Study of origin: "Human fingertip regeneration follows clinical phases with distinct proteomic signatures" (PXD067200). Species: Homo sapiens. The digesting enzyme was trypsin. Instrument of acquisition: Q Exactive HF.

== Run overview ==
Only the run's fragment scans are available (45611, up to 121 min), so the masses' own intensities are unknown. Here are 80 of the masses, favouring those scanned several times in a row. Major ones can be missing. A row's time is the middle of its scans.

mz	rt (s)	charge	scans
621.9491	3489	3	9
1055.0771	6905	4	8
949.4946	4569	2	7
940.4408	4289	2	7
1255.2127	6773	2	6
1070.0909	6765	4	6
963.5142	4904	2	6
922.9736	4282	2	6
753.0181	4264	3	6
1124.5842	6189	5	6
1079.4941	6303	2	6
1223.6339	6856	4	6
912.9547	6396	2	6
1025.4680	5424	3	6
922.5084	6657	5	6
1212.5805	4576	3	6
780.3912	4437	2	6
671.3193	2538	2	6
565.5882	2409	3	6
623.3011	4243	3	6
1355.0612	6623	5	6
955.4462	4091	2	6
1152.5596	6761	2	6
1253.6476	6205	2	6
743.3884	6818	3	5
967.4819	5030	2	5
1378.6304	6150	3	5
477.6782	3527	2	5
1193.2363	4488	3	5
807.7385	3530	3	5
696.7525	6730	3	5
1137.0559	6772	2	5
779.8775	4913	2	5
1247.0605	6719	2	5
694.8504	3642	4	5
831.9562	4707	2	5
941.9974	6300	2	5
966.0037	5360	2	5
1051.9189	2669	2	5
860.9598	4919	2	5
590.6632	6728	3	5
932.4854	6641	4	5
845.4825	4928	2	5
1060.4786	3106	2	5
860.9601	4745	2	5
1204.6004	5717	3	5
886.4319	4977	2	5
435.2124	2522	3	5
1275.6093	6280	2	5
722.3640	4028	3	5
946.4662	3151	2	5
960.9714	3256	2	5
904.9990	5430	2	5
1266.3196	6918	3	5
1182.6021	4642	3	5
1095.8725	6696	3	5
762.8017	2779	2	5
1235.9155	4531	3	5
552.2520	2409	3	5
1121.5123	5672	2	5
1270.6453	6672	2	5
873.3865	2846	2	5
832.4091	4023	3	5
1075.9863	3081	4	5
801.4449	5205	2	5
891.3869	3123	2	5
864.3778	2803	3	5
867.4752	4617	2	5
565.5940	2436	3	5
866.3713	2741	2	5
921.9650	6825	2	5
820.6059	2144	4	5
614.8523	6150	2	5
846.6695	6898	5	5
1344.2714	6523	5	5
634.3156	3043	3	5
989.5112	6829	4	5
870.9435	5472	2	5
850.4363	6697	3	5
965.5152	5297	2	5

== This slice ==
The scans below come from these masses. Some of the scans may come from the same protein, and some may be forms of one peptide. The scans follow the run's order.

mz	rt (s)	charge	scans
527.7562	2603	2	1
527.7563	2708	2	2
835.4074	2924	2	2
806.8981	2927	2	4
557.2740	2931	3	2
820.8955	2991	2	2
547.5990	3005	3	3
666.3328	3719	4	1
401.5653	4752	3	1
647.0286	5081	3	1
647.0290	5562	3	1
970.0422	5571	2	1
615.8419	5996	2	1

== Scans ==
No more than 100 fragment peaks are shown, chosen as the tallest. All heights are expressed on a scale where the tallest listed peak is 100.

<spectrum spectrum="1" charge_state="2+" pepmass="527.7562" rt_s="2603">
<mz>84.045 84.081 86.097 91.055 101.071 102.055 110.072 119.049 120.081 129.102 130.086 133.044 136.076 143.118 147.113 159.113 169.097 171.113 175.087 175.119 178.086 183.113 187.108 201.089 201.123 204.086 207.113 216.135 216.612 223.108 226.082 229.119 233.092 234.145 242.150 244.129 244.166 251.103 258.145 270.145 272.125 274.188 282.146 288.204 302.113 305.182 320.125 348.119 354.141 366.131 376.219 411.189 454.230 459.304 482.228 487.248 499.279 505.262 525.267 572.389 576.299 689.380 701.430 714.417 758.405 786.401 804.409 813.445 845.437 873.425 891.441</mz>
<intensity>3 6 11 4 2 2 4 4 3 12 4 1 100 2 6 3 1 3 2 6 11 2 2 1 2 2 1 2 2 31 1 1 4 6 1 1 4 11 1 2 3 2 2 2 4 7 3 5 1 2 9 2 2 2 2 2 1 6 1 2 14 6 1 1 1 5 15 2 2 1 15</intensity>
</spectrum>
Annotation:
y1 147.11
y2 234.15
y3 305.18
y4 376.22
y5 505.26
y6 576.30
y7 689.38
y8 804.41
y9 891.44
b2 251.10
b3 366.13
y1-H2O 129.10
y1-NH3 130.09
y2-H2O 216.14
y5-H2O 487.25
y5-H2O++ 244.13
y8-H2O 786.40
y9-H2O 873.43
b2-H2O 233.09
b3-H2O 348.12
a2 223.11
AE internal 201.09
S[+27.9949]L-CO internal 201.12
S[+27.9949]L internal 229.12
AEA internal 272.13
immonium E-H2O 84.05
immonium K-NH3 84.08
immonium L/I 86.10
immonium E 102.06
immonium Y 136.08
Possible sequences:
* YSS[+27.9949]LAEAASK	0.90
Source protein: Carbonic anhydrase 1 (CA1, P00915)

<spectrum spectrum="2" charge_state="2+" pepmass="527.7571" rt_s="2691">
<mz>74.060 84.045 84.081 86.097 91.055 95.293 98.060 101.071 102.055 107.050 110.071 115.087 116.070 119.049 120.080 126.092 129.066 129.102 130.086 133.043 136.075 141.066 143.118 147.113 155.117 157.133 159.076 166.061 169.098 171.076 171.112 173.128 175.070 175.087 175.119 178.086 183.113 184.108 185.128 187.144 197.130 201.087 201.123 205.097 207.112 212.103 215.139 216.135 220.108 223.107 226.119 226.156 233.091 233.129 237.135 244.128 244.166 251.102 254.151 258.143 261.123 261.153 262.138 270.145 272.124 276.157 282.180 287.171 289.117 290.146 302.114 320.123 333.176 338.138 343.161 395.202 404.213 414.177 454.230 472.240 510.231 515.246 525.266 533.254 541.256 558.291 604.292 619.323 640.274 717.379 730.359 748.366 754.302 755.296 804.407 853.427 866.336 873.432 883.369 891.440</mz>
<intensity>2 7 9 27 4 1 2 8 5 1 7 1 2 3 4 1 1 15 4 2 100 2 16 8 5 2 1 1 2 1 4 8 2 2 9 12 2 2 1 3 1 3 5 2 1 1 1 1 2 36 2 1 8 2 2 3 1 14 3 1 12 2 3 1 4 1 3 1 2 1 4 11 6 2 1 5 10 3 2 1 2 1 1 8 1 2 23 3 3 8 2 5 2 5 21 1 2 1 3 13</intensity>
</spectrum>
Same precursor as scan 1. A modification may sit on another residue here, which would move the fragments between the two sites. Shared peaks include that scan's b2, y1, y8 and y9.
Annotation:
y1 147.11
y2 262.14
y3 333.18
y4 404.21
y5 533.25
y6 604.29
y7 717.38
y8 804.41
y9 891.44
b2 251.10
b3 338.14
y1-H2O 129.10
y1-NH3 130.09
y2-H2O 244.13
y5-H2O 515.25
y9-H2O 873.43
b2-H2O 233.09
b3-H2O 320.12
a2 223.11
LA-CO internal 157.13
SL-CO internal 173.13
SS internal 175.07
SL-H2O internal 183.11
LA internal 185.13
AE internal 201.09
SL internal 201.12
AEA internal 272.12
AEAA internal 343.16
immonium E-H2O 84.05
immonium K-NH3 84.08
immonium L/I 86.10
immonium E 102.06
immonium Y 136.08
Possible sequences:
* YSSLAEAAS[+27.9949]K	0.90
Source protein: Carbonic anhydrase 1 (CA1, P00915)

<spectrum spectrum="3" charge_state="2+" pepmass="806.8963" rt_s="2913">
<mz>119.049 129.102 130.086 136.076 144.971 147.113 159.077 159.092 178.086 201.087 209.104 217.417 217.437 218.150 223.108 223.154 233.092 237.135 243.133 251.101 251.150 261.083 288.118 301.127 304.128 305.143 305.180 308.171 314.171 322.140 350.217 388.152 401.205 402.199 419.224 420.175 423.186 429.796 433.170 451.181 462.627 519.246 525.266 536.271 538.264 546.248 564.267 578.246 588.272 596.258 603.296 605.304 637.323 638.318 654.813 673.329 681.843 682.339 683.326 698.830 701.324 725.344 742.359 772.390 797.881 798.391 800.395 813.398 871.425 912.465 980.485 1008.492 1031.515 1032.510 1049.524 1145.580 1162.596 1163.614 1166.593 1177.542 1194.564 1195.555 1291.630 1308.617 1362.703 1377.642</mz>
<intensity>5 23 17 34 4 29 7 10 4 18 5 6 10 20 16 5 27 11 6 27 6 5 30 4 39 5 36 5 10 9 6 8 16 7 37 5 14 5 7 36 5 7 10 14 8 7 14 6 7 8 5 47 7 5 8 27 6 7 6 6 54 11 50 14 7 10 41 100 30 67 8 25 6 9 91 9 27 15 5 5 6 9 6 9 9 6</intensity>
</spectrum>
Annotation:
y1 147.11
y2 218.15
y3 305.18
y4 419.22
y5 605.30
y6 742.36
y7 813.40
y8 912.47
y9 1049.52
y9++ 525.27
y10 1162.60
y11 1291.63
y12 1362.70
y12++ 681.84
b2 251.10
b3 322.14
b4 451.18
b5 564.27
b6 701.32
b7 800.40
b8 871.43
b9 1008.49
b10 1194.56
b11 1308.62
b11++ 654.81
y1-H2O 129.10
y1-NH3 130.09
y4-NH3 402.20
y5-NH3 588.27
y6-NH3 725.34
y9-H2O 1031.52
y9-NH3 1032.51
y10-NH3 1145.58
y11-H2O++ 637.32
y12-NH3++ 673.33
b2-H2O 233.09
b3-H2O 304.13
b4-H2O 433.17
b5-H2O 546.25
b12-H2O 1377.64
a2 223.11
a4 423.19
a5 536.27
precursor-H2O++ 797.88
precursor-NH3++ 798.39
SA internal 159.08
AE internal 201.09
AH internal 209.10
LH-CO internal 223.15
HV internal 237.14
EL internal 243.13
LH internal 251.15
SAE internal 288.12
WN internal 301.13
HVA internal 308.17
AEL internal 314.17
LHV internal 350.22
SAEL internal 401.21
immonium Y 136.08
immonium W 159.09
y12++ M+1 682.34
Possible sequences:
* YSAELHVAHWNSAK	0.99
Source protein: Carbonic anhydrase 1 (CA1, P00915)

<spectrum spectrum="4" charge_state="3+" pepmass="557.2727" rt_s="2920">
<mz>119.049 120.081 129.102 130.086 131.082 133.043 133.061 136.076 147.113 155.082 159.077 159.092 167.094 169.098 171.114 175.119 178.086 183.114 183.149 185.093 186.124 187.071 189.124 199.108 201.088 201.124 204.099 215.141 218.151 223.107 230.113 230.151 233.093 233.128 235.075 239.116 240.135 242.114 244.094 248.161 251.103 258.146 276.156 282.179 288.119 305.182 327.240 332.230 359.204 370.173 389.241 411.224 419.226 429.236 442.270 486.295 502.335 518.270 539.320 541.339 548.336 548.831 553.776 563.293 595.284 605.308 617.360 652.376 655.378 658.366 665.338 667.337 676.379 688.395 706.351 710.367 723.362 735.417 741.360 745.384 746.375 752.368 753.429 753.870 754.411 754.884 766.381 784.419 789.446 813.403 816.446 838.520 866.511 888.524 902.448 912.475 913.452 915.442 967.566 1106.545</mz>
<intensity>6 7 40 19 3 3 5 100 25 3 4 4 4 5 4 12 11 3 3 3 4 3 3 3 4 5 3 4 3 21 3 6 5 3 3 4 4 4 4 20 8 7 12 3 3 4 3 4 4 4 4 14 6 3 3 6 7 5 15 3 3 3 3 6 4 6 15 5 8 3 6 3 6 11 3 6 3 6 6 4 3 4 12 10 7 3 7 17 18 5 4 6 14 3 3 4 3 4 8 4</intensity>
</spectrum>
Relative to scan 3, the neutral mass is about 57.02 Da heavier. Shared peaks include that scan's b2, y1, y2, y3, y4, y5, y7 and y8. Moved by the same mass, divided by the ion's charge: that scan's y9 to 1106.55, y9++ to 553.78, y12++ to 710.37.
Annotation:
y1 147.11
y2 218.15
y3 305.18
y4 419.23
y5 605.31
y7 813.40
y8 912.48
y9 1106.55
y9++ 553.78
y12++ 710.37
y13++ 753.87
b2 251.10
y1-H2O 129.10
y1-NH3 130.09
y2-NH3 201.12
b2-H2O 233.09
a2 223.11
SAE internal 288.12
immonium Y 136.08
immonium W 159.09
Possible sequences:
* YSAELH[+57.0215]VAHWNSAK	0.85
* another sequence or form	0.15
Source protein: Carbonic anhydrase 1 (CA1, P00915)

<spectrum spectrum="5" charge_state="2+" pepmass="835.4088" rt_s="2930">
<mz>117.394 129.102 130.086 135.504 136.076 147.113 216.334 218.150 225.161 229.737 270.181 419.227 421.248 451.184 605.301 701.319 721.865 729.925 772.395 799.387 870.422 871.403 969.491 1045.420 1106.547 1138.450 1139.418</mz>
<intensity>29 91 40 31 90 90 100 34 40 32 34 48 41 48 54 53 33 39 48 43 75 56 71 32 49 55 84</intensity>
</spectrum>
The same neutral mass as scan 4, in a different charge state and at about the same time. A modification may sit on another residue here, which would move the fragments between the two sites. Recurring here: that scan's y1, y2, y4, y5 and y9.
Annotation:
y1 147.11
y2 218.15
y4 419.23
y5 605.30
y6 799.39
y7 870.42
y8 969.49
y9 1106.55
b4 451.18
b6 701.32
y1-H2O 129.10
y1-NH3 130.09
immonium Y 136.08
Possible sequences:
* YSAELHVAH[+57.0215]WNSAK	0.90
Source protein: Carbonic anhydrase 1 (CA1, P00915)

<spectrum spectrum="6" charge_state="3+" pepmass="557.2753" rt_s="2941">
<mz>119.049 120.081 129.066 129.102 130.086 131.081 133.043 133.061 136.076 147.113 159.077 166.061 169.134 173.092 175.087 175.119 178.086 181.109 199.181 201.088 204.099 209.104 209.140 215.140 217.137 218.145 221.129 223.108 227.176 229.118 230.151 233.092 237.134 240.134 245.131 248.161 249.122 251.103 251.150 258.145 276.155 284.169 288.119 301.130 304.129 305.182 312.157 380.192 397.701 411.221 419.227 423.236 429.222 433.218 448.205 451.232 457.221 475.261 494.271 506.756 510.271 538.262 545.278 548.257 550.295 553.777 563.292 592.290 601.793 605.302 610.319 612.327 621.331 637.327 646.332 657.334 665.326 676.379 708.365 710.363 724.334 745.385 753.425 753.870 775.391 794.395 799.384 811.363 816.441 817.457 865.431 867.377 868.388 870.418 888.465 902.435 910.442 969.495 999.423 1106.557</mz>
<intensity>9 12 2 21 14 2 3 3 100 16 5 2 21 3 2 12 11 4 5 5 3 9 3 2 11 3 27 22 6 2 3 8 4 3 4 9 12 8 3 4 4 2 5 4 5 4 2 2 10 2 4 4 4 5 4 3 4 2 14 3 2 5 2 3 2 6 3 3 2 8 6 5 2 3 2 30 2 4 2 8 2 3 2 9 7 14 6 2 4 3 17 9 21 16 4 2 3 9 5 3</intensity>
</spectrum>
Same neutral mass as scan 5, at another charge and at about the same time. Shared peaks include that scan's y1, y4, y5, y6, y7, y8 and y9.
Annotation:
y1 147.11
y3 305.18
y4 419.23
y5 605.30
y6 799.38
y7 870.42
y8 969.50
y9 1106.56
y9++ 553.78
y10++ 610.32
y12++ 710.36
y13++ 753.87
b2 251.10
y1-H2O 129.10
y1-NH3 130.09
b2-H2O 233.09
b3-H2O 304.13
a2 223.11
SAE internal 288.12
ELH internal 380.19
AELH internal 451.23
immonium Y 136.08
Possible sequences:
* YSAELHVAH[+57.0215]WNSAK	0.90
Source protein: Carbonic anhydrase 1 (CA1, P00915)

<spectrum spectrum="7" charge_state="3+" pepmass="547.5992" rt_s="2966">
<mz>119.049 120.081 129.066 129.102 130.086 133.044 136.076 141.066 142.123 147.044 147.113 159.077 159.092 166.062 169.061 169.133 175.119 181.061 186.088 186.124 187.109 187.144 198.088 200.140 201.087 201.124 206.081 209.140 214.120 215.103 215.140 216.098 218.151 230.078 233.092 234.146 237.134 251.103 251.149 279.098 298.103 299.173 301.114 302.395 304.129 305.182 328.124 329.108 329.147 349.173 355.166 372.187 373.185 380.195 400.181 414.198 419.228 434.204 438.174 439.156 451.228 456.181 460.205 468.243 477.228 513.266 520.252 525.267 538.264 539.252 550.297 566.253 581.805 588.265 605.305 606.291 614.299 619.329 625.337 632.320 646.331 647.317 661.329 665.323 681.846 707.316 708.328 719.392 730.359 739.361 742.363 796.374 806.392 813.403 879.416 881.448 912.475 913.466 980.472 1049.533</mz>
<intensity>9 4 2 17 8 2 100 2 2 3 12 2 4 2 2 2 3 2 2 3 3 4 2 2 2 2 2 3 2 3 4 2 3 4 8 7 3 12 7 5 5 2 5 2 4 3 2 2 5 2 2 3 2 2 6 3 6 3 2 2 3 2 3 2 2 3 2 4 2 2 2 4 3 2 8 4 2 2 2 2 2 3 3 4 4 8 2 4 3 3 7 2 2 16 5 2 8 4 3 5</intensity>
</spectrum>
Compared with scan 3, this peptide measures about 28.00 Da heavier. Recurring here: that scan's y4, y5, y6, y7, y8, y9, y9++ and y12++. Moved by the same mass: that scan's b2 to 279.10.
Annotation:
y1 147.11
y2 218.15
y3 305.18
y4 419.23
y5 605.31
y6 742.36
y7 813.40
y8 912.48
y9 1049.53
y9++ 525.27
y10++ 581.81
y11++ 646.33
y12++ 681.85
y13++ 739.36
b2 279.10
y1-H2O 129.10
y1-NH3 130.09
y2-H2O 200.14
y2-NH3 201.12
y7-NH3 796.37
y13-H2O++ 730.36
a2 251.10
SA-H2O internal 141.07
SA internal 159.08
AE internal 201.09
HV-CO internal 209.14
HV internal 237.13
LH internal 251.15
ELH internal 380.20
AELH internal 451.23
immonium Y 136.08
immonium W 159.09
Possible sequences:
* YS[+27.9949]AELHVAHWNSAK	0.70
* another sequence or form	0.30
Source protein: Carbonic anhydrase 1 (CA1, P00915), if the peptide is right

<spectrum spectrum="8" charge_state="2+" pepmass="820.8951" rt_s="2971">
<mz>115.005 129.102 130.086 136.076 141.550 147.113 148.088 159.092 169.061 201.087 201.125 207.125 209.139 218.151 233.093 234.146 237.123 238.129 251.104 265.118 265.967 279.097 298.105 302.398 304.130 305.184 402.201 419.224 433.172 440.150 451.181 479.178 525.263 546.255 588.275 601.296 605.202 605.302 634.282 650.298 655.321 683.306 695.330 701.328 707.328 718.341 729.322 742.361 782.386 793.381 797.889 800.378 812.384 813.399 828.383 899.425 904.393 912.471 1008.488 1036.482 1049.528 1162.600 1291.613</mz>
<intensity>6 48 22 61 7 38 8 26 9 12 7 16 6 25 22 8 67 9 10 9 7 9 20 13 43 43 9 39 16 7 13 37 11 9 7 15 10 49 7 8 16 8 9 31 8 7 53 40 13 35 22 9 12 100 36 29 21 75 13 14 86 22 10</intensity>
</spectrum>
Annotation:
y1 147.11
y2 218.15
y3 305.18
y4 419.22
y5 605.30
y6 742.36
y7 813.40
y8 912.47
y9 1049.53
y9++ 525.26
y10 1162.60
b2 279.10
b4 479.18
b6 729.32
b7 828.38
b8 899.43
b9 1036.48
y1-H2O 129.10
y1-NH3 130.09
y2-NH3 201.13
y4-NH3 402.20
y5-NH3 588.28
a2 251.10
a4 451.18
a6 701.33
a9 1008.49
precursor-NH3++ 812.38
AE internal 201.09
immonium Y 136.08
immonium W 159.09
Possible sequences:
* [+27.9949]-YSAELHVAHWNSAK	0.20
* YS[+27.9949]AELHVAHWNSAK	0.15
* another sequence or form	0.65
Source protein: Carbonic anhydrase 1 (CA1, P00915), if the peptide is right

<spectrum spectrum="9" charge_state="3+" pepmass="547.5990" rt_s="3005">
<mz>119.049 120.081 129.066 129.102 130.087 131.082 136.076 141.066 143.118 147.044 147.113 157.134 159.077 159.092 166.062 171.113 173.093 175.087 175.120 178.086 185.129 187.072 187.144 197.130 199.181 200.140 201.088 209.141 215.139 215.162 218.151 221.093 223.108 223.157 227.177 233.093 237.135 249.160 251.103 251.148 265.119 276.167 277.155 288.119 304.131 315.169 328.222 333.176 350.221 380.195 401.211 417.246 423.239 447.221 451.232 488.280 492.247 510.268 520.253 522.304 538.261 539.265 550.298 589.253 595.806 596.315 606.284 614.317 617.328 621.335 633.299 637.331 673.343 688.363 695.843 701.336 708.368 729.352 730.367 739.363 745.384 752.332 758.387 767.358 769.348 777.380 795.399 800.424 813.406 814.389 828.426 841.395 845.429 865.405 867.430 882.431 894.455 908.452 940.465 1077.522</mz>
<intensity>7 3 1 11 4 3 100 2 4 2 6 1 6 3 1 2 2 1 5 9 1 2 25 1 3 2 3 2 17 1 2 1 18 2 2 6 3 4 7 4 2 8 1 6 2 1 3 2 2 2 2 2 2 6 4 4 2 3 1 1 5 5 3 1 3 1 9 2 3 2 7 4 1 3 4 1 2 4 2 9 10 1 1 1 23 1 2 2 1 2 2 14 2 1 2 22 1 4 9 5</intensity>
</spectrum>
Compared with scan 3, this peptide measures about 28.00 Da heavier. The peaks in common include scan 3's b2, y1 and y2. Shifted by that mass: scan 3's y3 to 333.18, y4 to 447.22, y5 to 633.30, y7 to 841.40, y8 to 940.47.
Annotation:
y1 147.11
y2 218.15
y3 333.18
y4 447.22
y5 633.30
y7 841.40
y8 940.47
y9 1077.52
y9++ 539.27
y10++ 595.81
y12++ 695.84
y13++ 739.36
b2 251.10
y1-H2O 129.10
y1-NH3 130.09
y2-H2O 200.14
y3-H2O 315.17
b2-H2O 233.09
b3-H2O 304.13
a2 223.11
SA-CO internal 131.08
SA-H2O internal 141.07
VA-CO internal 143.12
SA internal 159.08
VA internal 171.11
AE-CO internal 173.09
S[+27.9949]A internal 187.07
AE internal 201.09
HV-CO internal 209.14
LH-CO internal 223.16
HV internal 237.14
LH internal 251.15
SAE internal 288.12
LHV internal 350.22
ELH internal 380.20
AELH internal 451.23
immonium Y 136.08
immonium W 159.09
Possible sequences:
* YSAELHVAHWNS[+27.9949]AK	0.90
Source protein: Carbonic anhydrase 1 (CA1, P00915)

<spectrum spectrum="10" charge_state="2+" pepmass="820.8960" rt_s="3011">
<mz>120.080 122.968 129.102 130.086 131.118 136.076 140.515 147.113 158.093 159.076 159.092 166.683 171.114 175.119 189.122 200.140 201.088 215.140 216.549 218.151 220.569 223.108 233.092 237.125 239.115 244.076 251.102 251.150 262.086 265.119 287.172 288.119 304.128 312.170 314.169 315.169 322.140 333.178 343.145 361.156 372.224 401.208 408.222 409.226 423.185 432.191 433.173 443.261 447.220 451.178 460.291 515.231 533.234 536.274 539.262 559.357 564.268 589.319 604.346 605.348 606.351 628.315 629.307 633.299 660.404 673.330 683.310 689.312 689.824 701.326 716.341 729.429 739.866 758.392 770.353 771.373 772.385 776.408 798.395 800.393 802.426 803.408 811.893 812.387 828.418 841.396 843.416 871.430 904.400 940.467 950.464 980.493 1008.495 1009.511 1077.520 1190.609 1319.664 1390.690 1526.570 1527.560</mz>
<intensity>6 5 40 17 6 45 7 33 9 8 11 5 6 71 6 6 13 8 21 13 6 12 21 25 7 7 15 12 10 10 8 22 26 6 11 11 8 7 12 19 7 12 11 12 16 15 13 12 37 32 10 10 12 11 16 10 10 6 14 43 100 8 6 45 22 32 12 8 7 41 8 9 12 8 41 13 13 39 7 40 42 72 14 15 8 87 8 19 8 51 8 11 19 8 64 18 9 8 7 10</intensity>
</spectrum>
Same neutral mass as scan 9, in a different charge state and at about the same time. Shared peaks include that scan's y2, y3, y4, y5, y7, y8, y9 and y9++.
Annotation:
y1 147.11
y2 218.15
y3 333.18
y4 447.22
y5 633.30
y6 770.35
y7 841.40
y8 940.47
y9 1077.52
y9++ 539.26
y10 1190.61
y11 1319.66
y12 1390.69
b2 251.10
b3 322.14
b4 451.18
b5 564.27
b6 701.33
b7 800.39
b8 871.43
b9 1008.50
y1-H2O 129.10
y1-NH3 130.09
y2-H2O 200.14
y3-H2O 315.17
b2-H2O 233.09
b3-H2O 304.13
b4-H2O 433.17
b6-H2O 683.31
a2 223.11
a4 423.19
a5 536.27
a6 673.33
a9 980.49
precursor-H2O++ 811.89
precursor-NH3++ 812.39
SA internal 159.08
VA internal 171.11
AE internal 201.09
LH internal 251.15
SAE internal 288.12
AEL internal 314.17
immonium Y 136.08
immonium W 159.09
Possible sequences:
* YSAELHVAHWNS[+27.9949]AK	0.90
Source protein: Carbonic anhydrase 1 (CA1, P00915)

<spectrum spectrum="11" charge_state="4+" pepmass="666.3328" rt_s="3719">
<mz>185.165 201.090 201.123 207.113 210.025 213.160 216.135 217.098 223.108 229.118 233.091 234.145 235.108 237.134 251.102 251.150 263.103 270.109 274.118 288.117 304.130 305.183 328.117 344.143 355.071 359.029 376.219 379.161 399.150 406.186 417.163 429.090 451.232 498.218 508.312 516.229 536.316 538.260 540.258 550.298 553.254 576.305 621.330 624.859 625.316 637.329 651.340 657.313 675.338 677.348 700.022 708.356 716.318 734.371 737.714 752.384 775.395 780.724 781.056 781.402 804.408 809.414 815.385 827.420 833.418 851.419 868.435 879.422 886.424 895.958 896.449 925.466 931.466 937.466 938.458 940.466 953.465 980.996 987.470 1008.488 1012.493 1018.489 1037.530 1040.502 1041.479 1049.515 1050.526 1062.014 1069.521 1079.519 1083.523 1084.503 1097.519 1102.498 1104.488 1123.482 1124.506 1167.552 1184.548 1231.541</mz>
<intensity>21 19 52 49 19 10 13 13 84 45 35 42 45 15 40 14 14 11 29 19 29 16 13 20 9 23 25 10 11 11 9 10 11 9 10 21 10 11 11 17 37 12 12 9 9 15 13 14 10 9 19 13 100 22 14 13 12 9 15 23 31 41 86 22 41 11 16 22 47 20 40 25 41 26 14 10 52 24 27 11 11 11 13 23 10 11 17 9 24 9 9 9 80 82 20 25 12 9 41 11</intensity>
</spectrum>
Annotation: none made
Possible sequences: no confident match

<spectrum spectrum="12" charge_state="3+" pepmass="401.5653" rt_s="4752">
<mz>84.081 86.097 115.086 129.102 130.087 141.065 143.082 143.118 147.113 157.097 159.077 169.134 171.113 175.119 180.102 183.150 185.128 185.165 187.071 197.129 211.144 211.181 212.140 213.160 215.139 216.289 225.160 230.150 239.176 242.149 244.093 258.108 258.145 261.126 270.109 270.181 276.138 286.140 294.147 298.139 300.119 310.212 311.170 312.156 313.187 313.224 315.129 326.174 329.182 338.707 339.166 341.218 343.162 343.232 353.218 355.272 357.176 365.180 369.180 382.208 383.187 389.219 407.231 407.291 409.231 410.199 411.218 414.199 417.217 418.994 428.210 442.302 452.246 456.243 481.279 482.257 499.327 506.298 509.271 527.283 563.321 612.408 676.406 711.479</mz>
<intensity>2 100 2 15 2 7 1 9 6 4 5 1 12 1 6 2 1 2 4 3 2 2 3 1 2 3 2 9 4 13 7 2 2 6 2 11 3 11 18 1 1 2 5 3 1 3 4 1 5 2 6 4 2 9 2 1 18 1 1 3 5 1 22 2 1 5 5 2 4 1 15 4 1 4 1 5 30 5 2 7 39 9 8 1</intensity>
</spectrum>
Annotation:
y1 147.11
y2 294.15
y3 407.23
y4 506.30
y5 563.32
y6 676.41
y6++ 338.71
b2 187.07
b3 244.09
b4 357.18
b5 428.21
b6 527.28
y1-H2O 129.10
y1-NH3 130.09
y2-CH4SO 230.15
y2-H2O 276.14
y3-CH4SO 343.23
y3-H2O 389.22
y4-CH4SO 442.30
y6-CH4SO 612.41
y7-CH4SO 711.48
b4-H2O 339.17
b5-H2O 410.20
b6-H2O 509.27
a2 159.08
a4 329.18
GL-CO internal 143.12
GV internal 157.10
GL internal 171.11
LA internal 185.13
VI-CO internal 185.17
VI internal 213.16
GLA internal 242.15
LM[+15.9949] internal 261.13
VIG internal 270.18
DGL internal 286.14
GLAV internal 341.22
GVLM[+15.9949] internal 417.22
immonium K-NH3 84.08
immonium L/I 86.10
Possible sequences:
* ADGLAVIGVLM[+15.9949]K	0.99
Source protein: Carbonic anhydrase 1 (CA1, P00915)

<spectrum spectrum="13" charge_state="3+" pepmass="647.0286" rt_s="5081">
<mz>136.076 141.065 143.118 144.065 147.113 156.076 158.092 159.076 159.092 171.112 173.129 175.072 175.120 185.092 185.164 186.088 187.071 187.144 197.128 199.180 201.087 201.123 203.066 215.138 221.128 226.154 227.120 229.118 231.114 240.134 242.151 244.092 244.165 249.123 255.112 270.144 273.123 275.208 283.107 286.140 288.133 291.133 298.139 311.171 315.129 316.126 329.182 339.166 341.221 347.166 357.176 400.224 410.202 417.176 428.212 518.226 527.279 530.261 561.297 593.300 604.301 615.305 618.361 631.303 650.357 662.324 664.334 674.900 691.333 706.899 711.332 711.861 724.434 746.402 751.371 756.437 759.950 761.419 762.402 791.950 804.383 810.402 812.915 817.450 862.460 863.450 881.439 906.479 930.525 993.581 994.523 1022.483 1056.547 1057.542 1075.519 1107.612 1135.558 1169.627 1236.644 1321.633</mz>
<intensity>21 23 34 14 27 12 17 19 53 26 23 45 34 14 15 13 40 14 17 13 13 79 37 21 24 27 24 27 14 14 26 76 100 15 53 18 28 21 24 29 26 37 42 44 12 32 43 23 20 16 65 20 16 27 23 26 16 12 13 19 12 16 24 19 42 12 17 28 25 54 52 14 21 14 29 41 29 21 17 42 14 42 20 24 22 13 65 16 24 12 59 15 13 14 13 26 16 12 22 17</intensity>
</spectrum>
Annotation:
y1 147.11
y2 244.17
y6 615.31
y12++ 650.36
y13++ 706.90
y14++ 756.44
y15++ 791.95
b2 187.07
b3 244.09
b4 357.18
b5 428.21
b6 527.28
y2-H2O 226.15
b4-H2O 339.17
b5-H2O 410.20
a2 159.08
a4 329.18
GLA internal 242.15
DGL internal 286.14
EAN internal 315.13
Possible sequences:
* ADGLAVIGVLM[+57.0215]KVGEANPK	0.45
* ADGLAVIGVLMK[+57.0215]VGEANPK	0.25
* another sequence or form	0.30
Source protein: Carbonic anhydrase 1 (CA1, P00915), if the peptide is right

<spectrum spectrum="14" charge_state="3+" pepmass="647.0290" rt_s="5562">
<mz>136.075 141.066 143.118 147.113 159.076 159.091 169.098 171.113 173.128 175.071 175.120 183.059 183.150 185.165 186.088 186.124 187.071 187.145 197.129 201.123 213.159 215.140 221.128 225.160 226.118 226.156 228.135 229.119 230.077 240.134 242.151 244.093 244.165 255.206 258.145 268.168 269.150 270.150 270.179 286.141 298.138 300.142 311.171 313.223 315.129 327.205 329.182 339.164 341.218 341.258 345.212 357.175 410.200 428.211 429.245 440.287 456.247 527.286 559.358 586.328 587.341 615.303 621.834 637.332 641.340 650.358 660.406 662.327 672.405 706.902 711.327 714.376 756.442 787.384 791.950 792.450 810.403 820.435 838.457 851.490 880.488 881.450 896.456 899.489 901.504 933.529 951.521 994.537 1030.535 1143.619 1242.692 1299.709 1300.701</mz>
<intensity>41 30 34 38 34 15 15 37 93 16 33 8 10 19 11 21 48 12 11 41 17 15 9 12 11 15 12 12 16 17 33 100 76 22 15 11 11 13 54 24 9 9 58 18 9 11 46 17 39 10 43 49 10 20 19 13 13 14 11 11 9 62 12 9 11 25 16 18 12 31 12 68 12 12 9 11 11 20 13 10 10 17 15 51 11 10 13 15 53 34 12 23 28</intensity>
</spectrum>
Against scan 12, the neutral mass is about 736.39 Da heavier. Recurring here: scan 12's b2, b3, b4, b5, b6 and y1. Shifted by that mass, divided by the ion's charge: scan 12's y2 to 1030.54 (y9 here), y3 to 1143.62 (y10 here), y4 to 1242.69 (y11 here), y5 to 1299.71 (y12 here), y6++ to 706.90 (y13++ here).
Annotation:
y1 147.11
y2 244.17
y4 429.25
y6 615.30
y7 714.38
y8 899.49
y9 1030.54
y10 1143.62
y11 1242.69
y12 1299.71
y12++ 650.36
y13++ 706.90
y14++ 756.44
y15++ 791.95
b2 187.07
b3 244.09
b4 357.18
b5 428.21
b6 527.29
y2-H2O 226.16
b4-H2O 339.16
b5-H2O 410.20
a2 159.08
a4 329.18
GLA internal 242.15
VIG internal 270.18
DGL internal 286.14
EAN internal 315.13
GLAV internal 341.22
y15++ M+1 792.45
Possible sequences:
* ADGLAVIGVLMK[+57.0215]VGEANPK	0.90
Source protein: Carbonic anhydrase 1 (CA1, P00915)

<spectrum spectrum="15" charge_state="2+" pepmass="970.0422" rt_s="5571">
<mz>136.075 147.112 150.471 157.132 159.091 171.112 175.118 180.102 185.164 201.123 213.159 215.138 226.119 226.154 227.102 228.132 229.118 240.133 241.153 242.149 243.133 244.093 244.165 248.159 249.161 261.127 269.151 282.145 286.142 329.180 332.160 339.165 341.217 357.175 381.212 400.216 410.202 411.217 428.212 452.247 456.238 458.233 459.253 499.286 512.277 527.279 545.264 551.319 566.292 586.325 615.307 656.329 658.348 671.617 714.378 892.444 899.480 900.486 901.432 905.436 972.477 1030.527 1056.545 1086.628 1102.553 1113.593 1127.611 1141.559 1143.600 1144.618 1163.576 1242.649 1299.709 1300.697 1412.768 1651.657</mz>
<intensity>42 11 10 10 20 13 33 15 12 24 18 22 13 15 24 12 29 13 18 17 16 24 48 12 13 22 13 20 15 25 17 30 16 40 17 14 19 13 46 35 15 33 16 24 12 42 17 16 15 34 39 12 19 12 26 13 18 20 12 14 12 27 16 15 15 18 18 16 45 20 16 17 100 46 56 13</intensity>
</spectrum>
Same neutral mass as scan 14, in a different charge state and at about the same time. Recurring here: scan 14's y1, y2, y6, y7, y8, y9, y10 and y12.
Annotation:
y1 147.11
y2 244.17
y6 615.31
y7 714.38
y8 899.48
y9 1030.53
y10 1143.60
y12 1299.71
y13 1412.77
b3 244.09
b4 357.18
b5 428.21
b6 527.28
y2-H2O 226.15
b4-H2O 339.17
b5-H2O 410.20
a4 329.18
a5 400.22
a6 499.29
GLA internal 242.15
GLAV internal 341.22
y8 M+1 900.49
Possible sequences:
* ADGLAVIGVLMK[+57.0215]VGEANPK	0.70
* another sequence or form	0.30
Source protein: Carbonic anhydrase 1 (CA1, P00915), if the peptide is right

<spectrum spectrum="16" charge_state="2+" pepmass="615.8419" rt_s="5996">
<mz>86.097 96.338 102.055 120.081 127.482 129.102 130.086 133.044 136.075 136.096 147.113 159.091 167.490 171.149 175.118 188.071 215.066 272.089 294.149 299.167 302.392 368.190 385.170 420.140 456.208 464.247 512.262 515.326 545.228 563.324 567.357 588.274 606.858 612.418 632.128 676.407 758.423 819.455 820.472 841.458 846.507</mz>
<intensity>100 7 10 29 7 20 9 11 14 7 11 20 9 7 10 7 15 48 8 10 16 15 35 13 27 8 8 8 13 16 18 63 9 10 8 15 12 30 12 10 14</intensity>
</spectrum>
Compared with scan 12, this peptide measures about 28.00 Da heavier. The peaks in common include that scan's y1, y2, y5 and y6. Shifted by that mass: scan 12's b2 to 215.07, b3 to 272.09, b4 to 385.17, b5 to 456.21.
Annotation:
y1 147.11
y2 294.15
y5 563.32
y6 676.41
y8 846.51
b2 215.07
b3 272.09
b4 385.17
b5 456.21
y1-H2O 129.10
y1-NH3 130.09
immonium L/I 86.10
Possible sequences:
* [+27.9949]-ADGLAVIGVLM[+15.9949]K	0.90
Source protein: Carbonic anhydrase 1 (CA1, P00915)

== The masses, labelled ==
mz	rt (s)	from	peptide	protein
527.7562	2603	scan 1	YSS[+27.9949]LAEAASK	CA1
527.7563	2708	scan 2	YSSLAEAAS[+27.9949]K	CA1
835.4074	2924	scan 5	YSAELHVAH[+57.0215]WNSAK	CA1
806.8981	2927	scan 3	YSAELHVAHWNSAK	CA1
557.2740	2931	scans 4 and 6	YSAELHVAH[+57.0215]WNSAK	CA1
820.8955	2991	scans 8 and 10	YSAELHVAHWNS[+27.9949]AK	CA1
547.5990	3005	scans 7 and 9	YSAELHVAHWNS[+27.9949]AK	CA1
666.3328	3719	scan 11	unassigned	-
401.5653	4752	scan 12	ADGLAVIGVLM[+15.9949]K	CA1
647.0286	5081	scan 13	ADGLAVIGVLM[+57.0215]KVGEANPK (only a guess)	CA1, if the peptide is right
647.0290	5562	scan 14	ADGLAVIGVLMK[+57.0215]VGEANPK	CA1
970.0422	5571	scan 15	ADGLAVIGVLMK[+57.0215]VGEANPK (uncertain)	CA1, if the peptide is right
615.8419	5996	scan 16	[+27.9949]-ADGLAVIGVLM[+15.9949]K	CA1

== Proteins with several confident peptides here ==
- Scans 1, 2, 3, 4, 5, 6, 9, 10, 12, 14 and 16: 4 peptides of Carbonic anhydrase 1 (CA1, P00915). These scans cover residues 115-157 of its 261 residues. Scans 7, 8, 13 and 15 may belong here too.